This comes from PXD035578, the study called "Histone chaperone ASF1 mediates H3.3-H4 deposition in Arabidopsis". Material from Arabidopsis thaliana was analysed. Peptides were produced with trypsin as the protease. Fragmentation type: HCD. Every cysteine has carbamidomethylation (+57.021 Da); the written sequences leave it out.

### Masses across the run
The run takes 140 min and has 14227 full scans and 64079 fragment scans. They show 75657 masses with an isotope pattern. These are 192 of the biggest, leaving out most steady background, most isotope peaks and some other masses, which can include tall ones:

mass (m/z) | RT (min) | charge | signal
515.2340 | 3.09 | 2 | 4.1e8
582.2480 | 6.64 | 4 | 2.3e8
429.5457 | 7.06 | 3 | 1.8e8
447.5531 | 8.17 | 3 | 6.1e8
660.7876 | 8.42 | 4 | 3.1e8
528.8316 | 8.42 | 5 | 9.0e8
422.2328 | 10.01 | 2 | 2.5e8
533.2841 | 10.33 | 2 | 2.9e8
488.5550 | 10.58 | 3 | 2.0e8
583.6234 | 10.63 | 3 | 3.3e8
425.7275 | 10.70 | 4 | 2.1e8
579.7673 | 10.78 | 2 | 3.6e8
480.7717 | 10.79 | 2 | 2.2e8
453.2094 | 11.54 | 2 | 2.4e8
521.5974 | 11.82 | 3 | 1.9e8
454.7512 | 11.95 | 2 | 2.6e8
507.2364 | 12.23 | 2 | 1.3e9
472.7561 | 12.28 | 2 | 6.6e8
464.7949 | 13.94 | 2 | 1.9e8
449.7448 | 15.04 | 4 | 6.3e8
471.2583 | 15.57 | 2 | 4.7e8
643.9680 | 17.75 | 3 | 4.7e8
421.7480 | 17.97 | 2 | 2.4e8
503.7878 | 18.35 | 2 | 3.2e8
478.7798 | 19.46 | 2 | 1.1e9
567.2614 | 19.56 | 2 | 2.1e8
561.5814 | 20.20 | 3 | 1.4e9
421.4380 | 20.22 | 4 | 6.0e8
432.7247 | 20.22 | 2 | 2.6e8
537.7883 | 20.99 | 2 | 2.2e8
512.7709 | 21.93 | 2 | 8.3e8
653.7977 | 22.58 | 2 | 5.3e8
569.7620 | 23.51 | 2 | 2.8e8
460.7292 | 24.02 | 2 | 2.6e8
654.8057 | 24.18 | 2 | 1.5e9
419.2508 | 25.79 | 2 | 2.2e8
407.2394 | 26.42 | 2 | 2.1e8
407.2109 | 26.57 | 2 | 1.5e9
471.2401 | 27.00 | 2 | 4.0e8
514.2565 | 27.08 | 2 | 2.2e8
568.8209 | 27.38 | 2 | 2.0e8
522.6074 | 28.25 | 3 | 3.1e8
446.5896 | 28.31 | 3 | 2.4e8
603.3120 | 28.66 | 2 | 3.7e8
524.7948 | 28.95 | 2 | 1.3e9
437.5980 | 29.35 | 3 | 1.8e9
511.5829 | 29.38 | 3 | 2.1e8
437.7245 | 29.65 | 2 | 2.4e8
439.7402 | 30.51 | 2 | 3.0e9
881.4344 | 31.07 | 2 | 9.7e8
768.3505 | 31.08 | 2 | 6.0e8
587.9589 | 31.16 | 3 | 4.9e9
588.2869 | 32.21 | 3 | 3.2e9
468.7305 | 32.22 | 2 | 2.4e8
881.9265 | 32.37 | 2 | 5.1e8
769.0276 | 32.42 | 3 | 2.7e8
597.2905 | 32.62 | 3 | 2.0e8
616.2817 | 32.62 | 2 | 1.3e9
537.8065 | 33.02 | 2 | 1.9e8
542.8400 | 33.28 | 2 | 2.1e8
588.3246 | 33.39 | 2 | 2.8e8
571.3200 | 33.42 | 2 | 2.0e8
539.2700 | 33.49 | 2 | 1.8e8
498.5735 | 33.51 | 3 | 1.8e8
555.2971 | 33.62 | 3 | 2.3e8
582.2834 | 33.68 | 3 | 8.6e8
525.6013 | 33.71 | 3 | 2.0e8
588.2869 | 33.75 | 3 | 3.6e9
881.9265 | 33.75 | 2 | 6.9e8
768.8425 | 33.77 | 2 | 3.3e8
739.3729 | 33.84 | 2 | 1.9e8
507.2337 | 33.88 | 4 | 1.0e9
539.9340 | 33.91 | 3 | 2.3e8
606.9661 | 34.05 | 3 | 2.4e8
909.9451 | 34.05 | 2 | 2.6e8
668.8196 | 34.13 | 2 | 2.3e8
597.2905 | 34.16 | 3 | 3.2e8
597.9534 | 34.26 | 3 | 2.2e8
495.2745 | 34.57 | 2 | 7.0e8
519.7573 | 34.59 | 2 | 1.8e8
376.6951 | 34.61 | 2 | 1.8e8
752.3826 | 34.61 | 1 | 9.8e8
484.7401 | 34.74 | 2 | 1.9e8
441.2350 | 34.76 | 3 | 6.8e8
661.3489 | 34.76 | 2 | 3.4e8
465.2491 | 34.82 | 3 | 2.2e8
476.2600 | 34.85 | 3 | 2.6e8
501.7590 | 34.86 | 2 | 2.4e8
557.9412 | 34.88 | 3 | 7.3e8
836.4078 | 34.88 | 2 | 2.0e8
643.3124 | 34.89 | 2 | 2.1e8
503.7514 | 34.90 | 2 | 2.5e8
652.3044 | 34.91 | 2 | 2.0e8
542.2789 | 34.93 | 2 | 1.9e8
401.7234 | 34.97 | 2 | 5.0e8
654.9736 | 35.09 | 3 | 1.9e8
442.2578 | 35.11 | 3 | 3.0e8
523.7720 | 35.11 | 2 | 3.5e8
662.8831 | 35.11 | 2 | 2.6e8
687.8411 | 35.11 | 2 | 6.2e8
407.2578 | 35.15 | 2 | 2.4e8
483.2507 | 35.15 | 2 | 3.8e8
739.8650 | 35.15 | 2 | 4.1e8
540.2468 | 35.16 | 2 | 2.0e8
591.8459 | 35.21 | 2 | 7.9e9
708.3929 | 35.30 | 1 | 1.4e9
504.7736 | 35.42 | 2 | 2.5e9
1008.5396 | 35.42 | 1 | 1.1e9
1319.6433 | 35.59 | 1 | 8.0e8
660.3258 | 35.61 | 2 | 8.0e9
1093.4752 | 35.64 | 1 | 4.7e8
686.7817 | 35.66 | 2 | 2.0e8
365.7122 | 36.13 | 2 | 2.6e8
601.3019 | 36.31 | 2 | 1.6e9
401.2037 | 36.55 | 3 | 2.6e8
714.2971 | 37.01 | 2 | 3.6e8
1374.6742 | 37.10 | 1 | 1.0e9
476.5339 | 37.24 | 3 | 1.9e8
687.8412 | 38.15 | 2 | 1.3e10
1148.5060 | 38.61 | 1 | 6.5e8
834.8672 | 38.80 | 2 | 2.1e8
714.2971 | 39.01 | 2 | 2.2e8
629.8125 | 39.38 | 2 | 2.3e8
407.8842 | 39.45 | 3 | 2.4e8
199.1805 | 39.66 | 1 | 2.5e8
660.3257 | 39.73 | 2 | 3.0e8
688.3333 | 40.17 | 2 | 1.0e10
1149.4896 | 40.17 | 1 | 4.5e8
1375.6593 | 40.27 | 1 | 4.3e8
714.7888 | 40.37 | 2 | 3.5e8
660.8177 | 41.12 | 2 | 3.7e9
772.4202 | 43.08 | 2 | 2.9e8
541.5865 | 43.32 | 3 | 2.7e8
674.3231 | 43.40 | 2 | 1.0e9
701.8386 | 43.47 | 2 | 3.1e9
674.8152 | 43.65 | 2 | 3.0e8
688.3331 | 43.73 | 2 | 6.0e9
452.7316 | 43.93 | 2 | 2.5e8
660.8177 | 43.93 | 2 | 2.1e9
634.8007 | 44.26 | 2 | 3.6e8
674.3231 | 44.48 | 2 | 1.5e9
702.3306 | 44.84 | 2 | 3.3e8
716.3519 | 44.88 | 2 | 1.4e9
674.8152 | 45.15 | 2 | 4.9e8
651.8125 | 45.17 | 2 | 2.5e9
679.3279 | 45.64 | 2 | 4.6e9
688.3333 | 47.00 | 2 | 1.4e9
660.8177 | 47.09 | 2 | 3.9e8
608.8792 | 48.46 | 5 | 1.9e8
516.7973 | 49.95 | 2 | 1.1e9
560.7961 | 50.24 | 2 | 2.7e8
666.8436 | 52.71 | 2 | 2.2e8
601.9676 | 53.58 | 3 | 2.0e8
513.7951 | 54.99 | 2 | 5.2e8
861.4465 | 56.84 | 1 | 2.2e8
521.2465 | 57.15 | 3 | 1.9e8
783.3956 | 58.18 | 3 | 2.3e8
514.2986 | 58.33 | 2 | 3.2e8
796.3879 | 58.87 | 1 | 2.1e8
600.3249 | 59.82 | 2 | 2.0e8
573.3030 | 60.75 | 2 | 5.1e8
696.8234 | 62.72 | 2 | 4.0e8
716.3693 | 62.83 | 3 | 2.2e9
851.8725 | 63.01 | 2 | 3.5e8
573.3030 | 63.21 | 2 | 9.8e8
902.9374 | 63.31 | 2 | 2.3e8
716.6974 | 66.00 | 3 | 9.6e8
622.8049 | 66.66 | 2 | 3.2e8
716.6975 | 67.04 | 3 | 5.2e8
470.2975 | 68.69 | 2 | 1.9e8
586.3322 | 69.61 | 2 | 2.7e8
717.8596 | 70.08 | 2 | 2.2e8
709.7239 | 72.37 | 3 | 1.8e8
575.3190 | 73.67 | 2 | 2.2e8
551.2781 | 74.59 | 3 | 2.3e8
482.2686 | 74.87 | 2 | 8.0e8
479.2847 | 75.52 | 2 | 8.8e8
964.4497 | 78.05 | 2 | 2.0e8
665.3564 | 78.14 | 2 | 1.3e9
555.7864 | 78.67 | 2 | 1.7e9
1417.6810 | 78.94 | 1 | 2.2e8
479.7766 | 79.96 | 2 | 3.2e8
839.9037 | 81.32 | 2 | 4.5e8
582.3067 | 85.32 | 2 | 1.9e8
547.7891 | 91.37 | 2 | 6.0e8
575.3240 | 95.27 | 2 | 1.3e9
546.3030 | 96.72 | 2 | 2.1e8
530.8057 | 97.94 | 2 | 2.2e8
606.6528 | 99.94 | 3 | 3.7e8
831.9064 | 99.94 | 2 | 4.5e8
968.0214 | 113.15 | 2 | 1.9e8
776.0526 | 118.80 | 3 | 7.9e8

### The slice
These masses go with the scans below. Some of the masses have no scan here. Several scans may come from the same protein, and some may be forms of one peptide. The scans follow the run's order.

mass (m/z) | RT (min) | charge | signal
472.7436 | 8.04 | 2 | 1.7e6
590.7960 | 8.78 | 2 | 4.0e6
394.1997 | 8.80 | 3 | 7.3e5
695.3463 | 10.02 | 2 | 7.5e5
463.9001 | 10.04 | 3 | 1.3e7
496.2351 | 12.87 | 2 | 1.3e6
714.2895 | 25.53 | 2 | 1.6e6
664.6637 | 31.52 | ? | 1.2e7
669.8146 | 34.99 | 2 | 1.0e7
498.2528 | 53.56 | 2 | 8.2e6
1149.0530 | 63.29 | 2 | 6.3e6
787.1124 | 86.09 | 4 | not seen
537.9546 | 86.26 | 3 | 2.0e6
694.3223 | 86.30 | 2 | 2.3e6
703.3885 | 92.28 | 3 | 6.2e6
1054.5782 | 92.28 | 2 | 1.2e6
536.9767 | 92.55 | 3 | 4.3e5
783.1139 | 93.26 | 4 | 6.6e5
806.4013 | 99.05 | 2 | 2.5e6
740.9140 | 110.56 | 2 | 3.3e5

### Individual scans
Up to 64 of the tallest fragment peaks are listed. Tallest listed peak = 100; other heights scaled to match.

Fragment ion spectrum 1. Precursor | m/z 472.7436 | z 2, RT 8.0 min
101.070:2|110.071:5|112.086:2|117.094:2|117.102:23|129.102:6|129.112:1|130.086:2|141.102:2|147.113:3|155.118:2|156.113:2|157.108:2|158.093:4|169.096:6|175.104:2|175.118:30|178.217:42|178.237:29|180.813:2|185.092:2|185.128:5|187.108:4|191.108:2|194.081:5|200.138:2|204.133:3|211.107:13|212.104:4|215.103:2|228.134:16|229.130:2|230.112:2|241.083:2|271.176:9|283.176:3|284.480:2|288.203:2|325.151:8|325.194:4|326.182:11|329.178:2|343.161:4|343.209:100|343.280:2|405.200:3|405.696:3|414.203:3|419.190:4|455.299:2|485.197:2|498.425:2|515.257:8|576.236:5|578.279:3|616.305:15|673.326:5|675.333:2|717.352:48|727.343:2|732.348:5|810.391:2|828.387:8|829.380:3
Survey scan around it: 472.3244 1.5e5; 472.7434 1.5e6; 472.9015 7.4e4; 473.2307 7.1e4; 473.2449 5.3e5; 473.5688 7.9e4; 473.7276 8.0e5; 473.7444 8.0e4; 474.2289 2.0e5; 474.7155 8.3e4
Rank 1: VQTTGDPAR
Match probability: 0.99
Peak identities: 343.209 y3+, 717.352 y7+, 175.118 y1+, 228.134 b2+, 616.305 y6+, 211.107 b2-NH3+, 326.182 y3-NH3+, 515.257 y5+, 828.387 y8-NH3+, 169.096 internal PA, 158.093 y1-NH3+, 212.104 internal QT-H2O, 414.203 y8-H2O++, 112.086 immonium R-NH3, 101.070 immonium Q, 230.112 internal QT, 157.108 y1-H2O+, 329.178 b3+, 141.102 internal PA-CO, 200.138 a2+, 229.130 y2-NH3+

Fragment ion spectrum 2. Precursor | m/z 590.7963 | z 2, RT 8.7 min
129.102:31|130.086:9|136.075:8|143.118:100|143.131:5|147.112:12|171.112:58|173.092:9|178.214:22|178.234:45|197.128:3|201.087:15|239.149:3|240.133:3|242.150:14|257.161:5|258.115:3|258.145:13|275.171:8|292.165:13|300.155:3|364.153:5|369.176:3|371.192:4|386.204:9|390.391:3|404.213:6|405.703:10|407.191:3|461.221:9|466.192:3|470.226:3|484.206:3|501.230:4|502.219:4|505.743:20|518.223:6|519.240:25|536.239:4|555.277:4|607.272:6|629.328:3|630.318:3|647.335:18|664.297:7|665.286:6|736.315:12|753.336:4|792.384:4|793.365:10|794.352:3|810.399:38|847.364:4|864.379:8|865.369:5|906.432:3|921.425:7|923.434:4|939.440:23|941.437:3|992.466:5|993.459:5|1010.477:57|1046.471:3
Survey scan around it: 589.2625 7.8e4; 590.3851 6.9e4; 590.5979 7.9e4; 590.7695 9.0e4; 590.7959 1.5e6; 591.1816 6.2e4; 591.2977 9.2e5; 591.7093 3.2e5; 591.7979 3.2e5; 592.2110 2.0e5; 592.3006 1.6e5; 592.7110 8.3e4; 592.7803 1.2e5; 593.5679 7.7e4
Rank 1: AVAEYKDEQK
Match probability: 0.99
Peak identities: 143.118 a2+, 171.112 b2+, 1010.477 y8+, 810.399 y6+, 129.102 y1-H2O+, 519.240 y4+, 939.440 y7+, 505.743 y8++, 647.335 y5+, 201.087 internal AE, 242.150 b3+, 292.165 internal YK, 258.145 y2-NH3+, 147.112 y1+, 793.365 y6-NH3+, 405.703 y6++, 461.221 y7-H2O++, 173.092 internal AE-CO, 386.204 y3-H2O+, 130.086 y1-NH3+, 136.075 immonium Y, 275.171 y2+, 921.425 y7-H2O+, 404.213 y3+, 993.459 y8-NH3+, 992.466 y8-H2O+, 257.161 y2-H2O+, 364.153 internal AEY, 371.192 b4+, 501.230 y4-H2O+, 555.277 y9++, 502.219 y4-NH3+, 792.384 y6-H2O+, 407.191 internal YKD, 629.328 y5-H2O+, 300.155 internal VAE, 470.226 y7++

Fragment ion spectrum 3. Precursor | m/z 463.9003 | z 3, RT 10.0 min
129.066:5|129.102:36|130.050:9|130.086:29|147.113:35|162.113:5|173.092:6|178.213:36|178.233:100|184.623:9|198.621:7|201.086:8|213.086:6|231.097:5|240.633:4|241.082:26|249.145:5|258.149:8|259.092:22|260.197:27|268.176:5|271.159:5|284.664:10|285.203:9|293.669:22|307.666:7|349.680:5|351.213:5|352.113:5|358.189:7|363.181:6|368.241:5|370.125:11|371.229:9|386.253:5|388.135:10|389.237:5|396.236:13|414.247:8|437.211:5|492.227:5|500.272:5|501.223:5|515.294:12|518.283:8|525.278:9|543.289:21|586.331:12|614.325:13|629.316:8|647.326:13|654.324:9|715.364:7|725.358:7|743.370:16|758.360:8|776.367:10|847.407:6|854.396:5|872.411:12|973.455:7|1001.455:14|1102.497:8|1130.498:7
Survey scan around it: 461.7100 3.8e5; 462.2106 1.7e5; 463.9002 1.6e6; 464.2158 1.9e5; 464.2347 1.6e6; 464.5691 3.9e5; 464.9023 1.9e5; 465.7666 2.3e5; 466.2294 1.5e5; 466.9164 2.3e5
Rank 1: RKEEAEEEELK
Match probability: 0.99
Peak identities: 129.102 y1-H2O+, 147.113 y1+, 130.086 y1-NH3+, 260.197 y2+, 241.082 internal EE-H2O, 259.092 internal EE, 543.289 b4+, 743.370 b6+, 1001.455 b8+, 614.325 b5+, 647.326 y5+, 396.236 b3-H2O+, 872.411 b7+, 586.331 a5+, 515.294 a4+, 370.125 internal EEE-H2O, 776.367 y6+, 388.135 internal EEE, 371.229 y3-H2O+, 525.278 b4-H2O+, 285.203 b2+, 201.086 internal EA, 518.283 y4+, 414.247 b3+, 758.360 y6-H2O+, 629.316 y5-H2O+, 1102.497 a9+, 307.666 b5++, 973.455 a8+, 1130.498 b9+, 725.358 b6-H2O+, 198.621 b3-H2O++, 363.181 b6-H2O++, 847.407 y7+, 173.092 internal EA-CO, 231.097 internal EE-CO, 500.272 y4-H2O+, 389.237 y3+, 854.396 b7-H2O+, 492.227 b8-H2O++, 501.223 internal EEEL, 386.253 a3+, 268.176 b2-NH3+

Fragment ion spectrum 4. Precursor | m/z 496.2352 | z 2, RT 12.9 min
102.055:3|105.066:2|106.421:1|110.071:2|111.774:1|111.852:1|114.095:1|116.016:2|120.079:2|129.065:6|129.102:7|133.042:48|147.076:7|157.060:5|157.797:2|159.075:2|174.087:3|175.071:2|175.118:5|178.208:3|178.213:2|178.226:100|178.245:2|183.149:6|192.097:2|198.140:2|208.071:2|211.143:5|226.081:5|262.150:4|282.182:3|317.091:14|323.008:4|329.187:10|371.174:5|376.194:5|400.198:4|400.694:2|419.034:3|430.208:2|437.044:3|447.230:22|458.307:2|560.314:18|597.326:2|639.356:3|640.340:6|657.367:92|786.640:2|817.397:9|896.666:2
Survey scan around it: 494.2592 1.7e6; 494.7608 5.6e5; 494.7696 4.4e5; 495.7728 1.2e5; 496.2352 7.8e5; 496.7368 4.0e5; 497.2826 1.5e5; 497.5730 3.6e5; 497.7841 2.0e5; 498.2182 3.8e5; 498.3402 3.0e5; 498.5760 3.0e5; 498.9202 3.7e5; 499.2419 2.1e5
Rank 1: SSCPLANSR
Match probability: 0.99
Peak identities: 657.367 y6+, 133.042 immonium C(cam), 447.230 y4+, 560.314 y5+, 317.091 b3-H2O+, 329.187 y6++, 817.397 y7+, 147.076 a2+, 640.340 y6-NH3+, 183.149 internal PL-CO, 175.118 y1+, 211.143 internal PL, 157.060 b2-H2O+, 376.194 y3+, 371.174 internal CPL, 400.198 y7-H2O++, 262.150 y2+, 639.356 y6-H2O+, 282.182 internal PLA, 430.208 y4-NH3+, 175.071 b2+

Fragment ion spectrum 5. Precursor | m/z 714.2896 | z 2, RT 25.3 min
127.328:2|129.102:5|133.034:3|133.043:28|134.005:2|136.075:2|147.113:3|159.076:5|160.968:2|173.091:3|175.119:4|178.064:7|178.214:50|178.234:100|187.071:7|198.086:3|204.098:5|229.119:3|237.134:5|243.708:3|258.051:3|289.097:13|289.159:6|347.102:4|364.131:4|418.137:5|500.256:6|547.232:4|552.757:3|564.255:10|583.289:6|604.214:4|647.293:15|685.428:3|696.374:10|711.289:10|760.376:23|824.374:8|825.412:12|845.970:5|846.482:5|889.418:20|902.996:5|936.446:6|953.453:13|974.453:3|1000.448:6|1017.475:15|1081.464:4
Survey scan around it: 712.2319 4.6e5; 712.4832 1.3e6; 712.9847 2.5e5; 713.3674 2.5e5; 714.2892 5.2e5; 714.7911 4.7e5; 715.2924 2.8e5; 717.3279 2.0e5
Rank 1: DACQELM(+15.99)QM(+15.99)NR
Match probability: 0.90
Peak identities: 133.043 immonium C(cam), 760.376 y6-CH4SO+, 889.418 y7-CH4SO+, 1017.475 y8-CH4SO+, 647.293 y5-CH4SO+, 564.255 y4+, 711.289 y5+, 824.374 y6+, 187.071 b2+, 500.256 y4-CH4SO+, 289.159 y2+, 159.076 a2+, 347.102 b3+, 1081.464 y8+, 175.119 y1+, 547.232 y4-NH3+

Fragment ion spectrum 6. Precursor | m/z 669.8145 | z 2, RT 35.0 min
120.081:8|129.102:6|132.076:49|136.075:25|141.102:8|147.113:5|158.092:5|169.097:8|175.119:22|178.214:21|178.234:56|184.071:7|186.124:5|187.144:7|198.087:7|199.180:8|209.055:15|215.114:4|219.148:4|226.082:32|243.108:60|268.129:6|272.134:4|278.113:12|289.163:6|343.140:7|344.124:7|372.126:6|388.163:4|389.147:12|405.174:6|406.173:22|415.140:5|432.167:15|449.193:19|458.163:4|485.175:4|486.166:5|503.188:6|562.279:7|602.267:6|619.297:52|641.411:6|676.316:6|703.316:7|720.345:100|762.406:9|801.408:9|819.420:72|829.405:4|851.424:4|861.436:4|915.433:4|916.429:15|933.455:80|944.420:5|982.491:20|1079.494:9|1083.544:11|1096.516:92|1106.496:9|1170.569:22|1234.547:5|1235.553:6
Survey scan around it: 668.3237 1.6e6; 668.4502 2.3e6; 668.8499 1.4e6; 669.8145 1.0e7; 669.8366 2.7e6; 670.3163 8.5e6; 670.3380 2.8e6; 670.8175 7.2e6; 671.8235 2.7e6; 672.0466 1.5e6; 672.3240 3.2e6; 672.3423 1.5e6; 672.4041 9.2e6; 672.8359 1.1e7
Rank 1: NQYNVTGICNR
Match probability: 0.99
Peak identities: 720.345 b6+, 1096.516 y9+, 933.455 y8+, 819.420 y7+, 243.108 b2+, 619.297 y5+, 226.082 b2-NH3+, 136.075 immonium Y, 406.173 b3+, 175.119 y1+, 449.193 y3+, 916.429 y8-NH3+, 432.167 y3-NH3+, 389.147 b3-NH3+, 278.113 internal YN, 1079.494 y9-NH3+, 801.408 y7-H2O+, 562.279 y4+, 703.316 b6-NH3+, 289.163 y2+, 602.267 b5-NH3+, 503.188 b4-NH3+, 158.092 y1-NH3+, 388.163 b3-H2O+, 215.114 a2+, 915.433 y8-H2O+, 272.134 y2-NH3+
Probably mixed in: APSTYGGGLSVSSR (2+, m/z 669.84): 169.097 b2+, 762.406 y8+, 982.491 y10+, 1083.544 y11+, 1170.569 y12+

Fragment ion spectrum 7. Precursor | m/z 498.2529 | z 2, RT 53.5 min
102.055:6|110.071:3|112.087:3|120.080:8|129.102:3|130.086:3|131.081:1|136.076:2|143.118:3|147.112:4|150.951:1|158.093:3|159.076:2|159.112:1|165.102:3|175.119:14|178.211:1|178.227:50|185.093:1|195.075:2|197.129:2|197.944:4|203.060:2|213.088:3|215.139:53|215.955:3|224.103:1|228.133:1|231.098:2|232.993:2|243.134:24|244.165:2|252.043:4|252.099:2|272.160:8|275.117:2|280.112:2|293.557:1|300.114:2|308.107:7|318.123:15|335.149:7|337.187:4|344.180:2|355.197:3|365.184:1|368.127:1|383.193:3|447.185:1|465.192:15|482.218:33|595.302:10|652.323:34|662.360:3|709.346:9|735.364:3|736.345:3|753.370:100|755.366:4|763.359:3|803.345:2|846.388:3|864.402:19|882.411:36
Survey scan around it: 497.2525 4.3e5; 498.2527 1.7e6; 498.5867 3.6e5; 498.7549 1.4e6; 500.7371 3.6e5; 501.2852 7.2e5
Rank 1: IETGIFCR
Match probability: 0.99
Peak identities: 753.370 y6+, 215.139 a2+, 882.411 y7+, 652.323 y5+, 482.218 y3+, 243.134 b2+, 864.402 y7-H2O+, 318.123 y2-NH3+, 465.192 y3-NH3+, 175.119 y1+, 595.302 y4+, 120.080 immonium F, 272.160 internal TGI, 308.107 internal FC, 335.149 y2+, 102.055 immonium E, 158.093 y1-NH3+, 736.345 y6-NH3+, 213.088 internal ET-H2O, 735.364 y6-H2O+, 383.193 b4-H2O+, 112.087 immonium R-NH3, 280.112 internal FC-CO, 231.098 internal ET, 159.076 internal TG, 344.180 b3+, 131.081 internal TG-CO

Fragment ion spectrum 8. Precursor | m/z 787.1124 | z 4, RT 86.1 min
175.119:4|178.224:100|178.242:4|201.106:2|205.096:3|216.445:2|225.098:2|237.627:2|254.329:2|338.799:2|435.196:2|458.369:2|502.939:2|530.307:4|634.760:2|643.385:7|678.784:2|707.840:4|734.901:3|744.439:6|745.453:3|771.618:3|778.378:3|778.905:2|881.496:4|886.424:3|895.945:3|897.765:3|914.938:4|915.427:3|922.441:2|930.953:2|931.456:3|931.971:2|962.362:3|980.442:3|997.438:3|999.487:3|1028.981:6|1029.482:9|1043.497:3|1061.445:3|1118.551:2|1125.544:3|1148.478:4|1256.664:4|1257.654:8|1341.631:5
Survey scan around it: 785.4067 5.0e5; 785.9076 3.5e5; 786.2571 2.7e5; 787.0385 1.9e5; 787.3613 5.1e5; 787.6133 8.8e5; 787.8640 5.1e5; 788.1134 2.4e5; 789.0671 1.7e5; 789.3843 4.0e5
Rank 1: (+42.01)-M(+15.99)EHGSFTNVSHASFTLSEEDHTLANAVR
Match probability: 0.90
Peak identities: 643.385 y6+, 744.439 y7+, 1341.631 y12+, 530.307 y5+, 881.496 y8+, 175.119 y1+, 1148.478 b10+, 778.378 y14++, 962.362 b8+, 931.456 y17++ iso1, 1125.544 y10+, 886.424 y16-H2O++, 999.487 y18++, 1061.445 b9+, 997.438 b9-CH4SO+, 678.784 b12++, 922.441 y17-NH3++, 634.760 b11-NH3++, 930.953 y17++

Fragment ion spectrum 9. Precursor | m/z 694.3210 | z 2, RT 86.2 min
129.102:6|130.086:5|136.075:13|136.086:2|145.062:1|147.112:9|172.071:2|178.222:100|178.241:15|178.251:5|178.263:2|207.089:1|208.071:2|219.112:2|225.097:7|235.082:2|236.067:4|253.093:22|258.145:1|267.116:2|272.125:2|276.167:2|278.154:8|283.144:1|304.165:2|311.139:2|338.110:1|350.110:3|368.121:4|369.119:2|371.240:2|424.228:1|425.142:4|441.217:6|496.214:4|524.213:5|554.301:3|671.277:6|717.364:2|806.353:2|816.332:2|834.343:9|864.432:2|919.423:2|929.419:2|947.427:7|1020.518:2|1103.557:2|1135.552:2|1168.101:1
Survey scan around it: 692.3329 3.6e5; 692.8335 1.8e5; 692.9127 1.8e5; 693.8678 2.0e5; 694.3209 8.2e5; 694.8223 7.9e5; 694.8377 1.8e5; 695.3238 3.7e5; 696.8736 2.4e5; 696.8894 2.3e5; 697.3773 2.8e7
Rank 1: DHDGVFYLYMK
Match probability: 0.99
Peak identities: 253.093 b2+, 136.075 immonium Y, 834.343 b7+, 147.112 y1+, 278.154 y2+, 225.097 a2+, 947.427 b8+, 129.102 y1-H2O+, 441.217 y3+, 671.277 b6+, 524.213 b5+, 130.086 y1-NH3+, 368.121 b3+, 496.214 a5+, 425.142 b4+, 554.301 y4+, 350.110 b3-H2O+, 816.332 b7-H2O+, 1020.518 y8+, 311.139 internal FY, 806.353 a7+, 1135.552 y9+, 272.125 internal DGV, 717.364 y5+, 929.419 b8-H2O+, 304.165 internal GVF, 235.082 b2-H2O+, 864.432 y6+, 283.144 internal FY-CO

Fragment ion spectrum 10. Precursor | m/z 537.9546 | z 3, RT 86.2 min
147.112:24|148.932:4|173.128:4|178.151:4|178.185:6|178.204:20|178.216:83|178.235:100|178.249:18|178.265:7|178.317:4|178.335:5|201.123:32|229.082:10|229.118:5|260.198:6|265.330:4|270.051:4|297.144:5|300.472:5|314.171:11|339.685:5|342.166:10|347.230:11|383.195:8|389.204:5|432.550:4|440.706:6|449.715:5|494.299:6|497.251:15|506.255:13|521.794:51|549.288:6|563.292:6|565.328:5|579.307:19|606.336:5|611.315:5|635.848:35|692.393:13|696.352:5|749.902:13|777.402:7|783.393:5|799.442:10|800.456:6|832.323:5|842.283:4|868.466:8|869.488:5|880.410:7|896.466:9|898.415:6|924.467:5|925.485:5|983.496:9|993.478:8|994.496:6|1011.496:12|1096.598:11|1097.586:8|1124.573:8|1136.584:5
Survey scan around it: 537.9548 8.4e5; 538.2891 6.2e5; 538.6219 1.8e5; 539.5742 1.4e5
Rank 1: (+42.01)-ADILDSRPHAFSIK
Match probability: 0.99
Peak identities: 521.794 y9++, 635.848 y11++, 147.112 y1+, 579.307 y10++, 749.902 y13++, 692.393 y12++, 347.230 y3+, 314.171 a3+, 799.442 y7+, 342.166 b3+, 229.082 b2+, 494.299 y4+, 260.198 y2+, 565.328 y5+

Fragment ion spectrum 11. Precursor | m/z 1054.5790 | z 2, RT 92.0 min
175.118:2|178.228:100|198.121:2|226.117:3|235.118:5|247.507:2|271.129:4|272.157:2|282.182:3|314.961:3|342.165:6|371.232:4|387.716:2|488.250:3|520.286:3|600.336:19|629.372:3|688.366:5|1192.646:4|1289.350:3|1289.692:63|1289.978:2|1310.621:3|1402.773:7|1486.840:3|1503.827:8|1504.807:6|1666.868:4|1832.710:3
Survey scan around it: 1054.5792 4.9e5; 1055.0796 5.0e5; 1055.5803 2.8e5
Rank 1: VTVAAYTIPHPSLEQVNIR
Match probability: 0.90
Peak identities: 1289.692 y11+, 1503.827 y13+, 1402.773 y12+, 688.366 b7-H2O+, 1192.646 y10+, 1666.868 y14+, 371.232 b4+, 282.182 b3-H2O+, 629.372 y5+, 272.157 internal TVA, 175.118 y1+

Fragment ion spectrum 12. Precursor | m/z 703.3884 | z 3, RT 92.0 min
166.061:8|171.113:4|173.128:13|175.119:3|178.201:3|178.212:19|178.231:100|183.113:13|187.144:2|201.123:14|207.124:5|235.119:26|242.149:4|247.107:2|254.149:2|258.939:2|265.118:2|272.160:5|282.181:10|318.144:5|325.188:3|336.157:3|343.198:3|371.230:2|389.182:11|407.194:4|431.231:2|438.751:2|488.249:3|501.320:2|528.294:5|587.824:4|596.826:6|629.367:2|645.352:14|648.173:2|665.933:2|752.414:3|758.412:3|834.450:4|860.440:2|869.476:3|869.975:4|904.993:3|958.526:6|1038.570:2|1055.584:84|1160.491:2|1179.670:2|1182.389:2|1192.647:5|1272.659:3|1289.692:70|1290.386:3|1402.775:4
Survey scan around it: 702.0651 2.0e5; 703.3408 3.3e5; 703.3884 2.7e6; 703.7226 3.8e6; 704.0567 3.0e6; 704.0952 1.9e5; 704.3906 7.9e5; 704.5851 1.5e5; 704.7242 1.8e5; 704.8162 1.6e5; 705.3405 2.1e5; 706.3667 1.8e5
Same neutral mass as scan 11, in a different charge state and at about the same time. Shared peaks include scan 11's b4+, y1+, y5+, y10+, y11+ and y12+.
Rank 1: VTVAAYTIPHPSLEQVNIR
Match probability: 0.99
Peak identities: 1055.584 y9+, 1289.692 y11+, 235.119 internal PH, 645.352 y11++, 201.123 b2+, 183.113 b2-H2O+, 173.128 a2+, 282.181 b3-H2O+, 958.526 y8+, 596.826 y10++, 1192.647 y10+, 207.124 internal PH-CO, 272.160 internal TVA, 528.294 y9++, 318.144 internal AYT-H2O, 242.149 internal VAA, 587.824 y10-H2O++, 1402.775 y12+, 407.194 internal AAYT, 171.113 internal VA, 869.975 y15++ iso1, 904.993 y16++, 336.157 internal AYT, 869.476 y15++, 752.414 y13++, 175.119 y1+, 1272.659 y11-NH3+, 343.198 internal TVAA, 758.412 y6+, 629.367 y5+, 371.230 b4+, 254.149 internal TVA-H2O, 1038.570 y9-NH3+, 247.107 internal YT-H2O, 265.118 internal YT, 501.320 y4+

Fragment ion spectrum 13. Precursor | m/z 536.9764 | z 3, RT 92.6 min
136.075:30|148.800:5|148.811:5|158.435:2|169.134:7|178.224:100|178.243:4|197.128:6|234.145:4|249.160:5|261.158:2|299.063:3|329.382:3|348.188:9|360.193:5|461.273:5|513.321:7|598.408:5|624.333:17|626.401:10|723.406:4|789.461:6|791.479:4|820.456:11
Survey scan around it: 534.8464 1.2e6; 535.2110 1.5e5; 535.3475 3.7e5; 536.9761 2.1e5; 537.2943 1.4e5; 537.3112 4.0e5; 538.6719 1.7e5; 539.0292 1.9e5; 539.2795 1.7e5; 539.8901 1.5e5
Rank 1: KWVVIYPVYINSK
Match probability: 0.99
Peak identities: 136.075 immonium Y, 624.333 y5+, 820.456 y7+, 626.401 b5+, 348.188 y3+, 513.321 b4+, 789.461 b6+, 461.273 y4+, 360.193 internal YPV, 598.408 a5+, 723.406 y6+, 234.145 y2+

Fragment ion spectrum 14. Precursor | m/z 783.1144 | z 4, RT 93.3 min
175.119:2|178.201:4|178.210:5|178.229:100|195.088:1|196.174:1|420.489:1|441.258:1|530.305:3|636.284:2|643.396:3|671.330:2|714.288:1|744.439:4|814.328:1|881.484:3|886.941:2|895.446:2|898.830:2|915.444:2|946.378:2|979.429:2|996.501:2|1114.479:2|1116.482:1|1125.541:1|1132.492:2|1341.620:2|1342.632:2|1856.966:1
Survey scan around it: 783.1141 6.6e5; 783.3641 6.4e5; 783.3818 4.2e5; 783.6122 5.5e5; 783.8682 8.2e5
Against scan 8, this peptide measures about 15.99 Da lighter. The peaks in common include that scan's y1+, y5+, y6+, y7+, y8+ and y12+. Moved by the same mass: scan 8's b8+ to 946.378, b10+ to 1132.492.
Rank 1: (+42.01)-MEHGSFTNVSHASFTLSEEDHTLANAVR
Match probability: 0.90
Peak identities: 744.439 y7+, 530.305 y5+, 643.396 y6+, 881.484 y8+, 1342.632 y12+ iso1, 1341.620 y12+, 895.446 y16++, 886.941 y16-NH3++, 671.330 y12++, 1132.492 b10+, 175.119 y1+, 946.378 b8+, 1114.479 b10-H2O+, 1116.482 b20-NH3++, 814.328 b7-H2O+, 441.258 y8++

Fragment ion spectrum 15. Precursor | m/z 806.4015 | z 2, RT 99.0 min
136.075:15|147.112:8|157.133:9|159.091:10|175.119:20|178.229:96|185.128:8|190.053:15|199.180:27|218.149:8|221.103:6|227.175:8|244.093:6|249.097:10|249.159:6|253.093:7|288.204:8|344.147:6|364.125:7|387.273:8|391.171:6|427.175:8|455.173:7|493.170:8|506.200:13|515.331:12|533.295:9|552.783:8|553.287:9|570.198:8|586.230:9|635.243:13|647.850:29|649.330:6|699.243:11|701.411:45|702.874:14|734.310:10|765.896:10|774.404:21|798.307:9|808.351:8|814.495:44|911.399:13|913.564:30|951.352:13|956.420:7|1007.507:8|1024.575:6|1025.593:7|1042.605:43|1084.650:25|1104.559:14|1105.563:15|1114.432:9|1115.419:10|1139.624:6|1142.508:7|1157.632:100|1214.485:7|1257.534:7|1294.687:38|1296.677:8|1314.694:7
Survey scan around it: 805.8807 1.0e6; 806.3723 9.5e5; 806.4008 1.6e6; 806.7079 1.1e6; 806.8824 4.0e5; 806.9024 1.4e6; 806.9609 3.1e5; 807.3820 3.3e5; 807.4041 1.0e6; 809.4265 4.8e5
Rank 1: (+42.01)-M(+15.99)QHDEVIWQVIR
Match probability: 0.99
Peak identities: 1157.632 y9+, 701.411 y5+, 814.495 y6+, 1042.605 y8+, 1294.687 y10+, 913.564 y7+, 647.850 y10++, 774.404 p-CH4SO++, 175.119 y1+, 190.053 b1+, 702.874 y11-H2O++, 506.200 b4-CH4SO+, 911.399 b7+, 635.243 b5-CH4SO+, 515.331 y4+, 699.243 b5+, 734.310 b6-CH4SO+, 159.091 immonium W, 798.307 b6+, 427.175 a3+, 387.273 y3+, 288.204 y2+, 570.198 b4+, 253.093 internal HD, 455.173 b3+, 391.171 b3-CH4SO+, 344.147 internal DEV, 1139.624 y9-H2O+

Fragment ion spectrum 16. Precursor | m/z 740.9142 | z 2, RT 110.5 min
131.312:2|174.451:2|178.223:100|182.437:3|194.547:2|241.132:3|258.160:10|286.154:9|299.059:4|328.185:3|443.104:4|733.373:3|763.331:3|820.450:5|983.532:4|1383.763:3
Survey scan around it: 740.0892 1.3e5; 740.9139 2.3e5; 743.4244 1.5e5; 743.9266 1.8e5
Rank 1: WVVIYPVYINSK
Match probability: 0.90
Peak identities: 258.160 a2+, 286.154 b2+, 820.450 y7+, 983.532 y8+

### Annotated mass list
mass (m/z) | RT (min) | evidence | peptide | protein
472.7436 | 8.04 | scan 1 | VQTTGDPAR | hypothetical protein (A0A178VLX5)
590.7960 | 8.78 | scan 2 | AVAEYKDEQK | a variant or close relative of hypothetical protein (A0A178VLX5)
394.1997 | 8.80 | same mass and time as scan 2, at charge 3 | AVAEYKDEQK | a variant or close relative of hypothetical protein (A0A178VLX5)
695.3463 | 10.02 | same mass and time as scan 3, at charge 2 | RKEEAEEEELK | hypothetical protein (A0A178VLX5)
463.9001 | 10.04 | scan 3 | RKEEAEEEELK | hypothetical protein (A0A178VLX5)
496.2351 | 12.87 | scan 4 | SSCPLANSR | Protein MAK16 homolog (F4I4Q1)
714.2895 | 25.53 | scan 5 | DACQELM(+15.99)QM(+15.99)NR | hypothetical protein (A0A178VLX5)
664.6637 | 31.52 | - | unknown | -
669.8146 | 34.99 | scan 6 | NQYNVTGICNR | Protein MAK16 homolog (F4I4Q1)
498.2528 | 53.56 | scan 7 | IETGIFCR | Protein MAK16 homolog (F4I4Q1)
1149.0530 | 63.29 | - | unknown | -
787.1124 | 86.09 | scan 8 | (+42.01)-M(+15.99)EHGSFTNVSHASFTLSEEDHTLANAVR | hypothetical protein (A0A178VLX5)
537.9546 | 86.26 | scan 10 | (+42.01)-ADILDSRPHAFSIK | RANGAP2
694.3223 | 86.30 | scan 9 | DHDGVFYLYMK | Protein MAK16 homolog (F4I4Q1)
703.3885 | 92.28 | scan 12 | VTVAAYTIPHPSLEQVNIR | hypothetical protein (A0A178VLX5)
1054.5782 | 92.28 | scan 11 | VTVAAYTIPHPSLEQVNIR | hypothetical protein (A0A178VLX5)
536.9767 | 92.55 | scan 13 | KWVVIYPVYINSK | SRP19
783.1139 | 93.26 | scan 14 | (+42.01)-MEHGSFTNVSHASFTLSEEDHTLANAVR | hypothetical protein (A0A178VLX5)
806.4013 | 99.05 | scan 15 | (+42.01)-M(+15.99)QHDEVIWQVIR | Protein MAK16 homolog (F4I4Q1)
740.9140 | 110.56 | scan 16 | WVVIYPVYINSK | SRP19

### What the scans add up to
- Scans 1, 2, 3, 5, 8, 11, 12 and 14: 6 peptides of hypothetical protein (AXX17_At2g25620, A0A178VLX5) or of its close relatives.
- Scans 4, 6, 7, 9 and 15: 5 peptides of Protein MAK16 homolog (At1g23280, F4I4Q1). These scans cover residues 1-12, 22-49 and 55-65 of its 303 residues.
- Scans 13 and 16: 2 peptides of Signal recognition particle 19 kDa protein (SRP19, Q943Z6). These scans cover residues 10-22 of its 145 residues.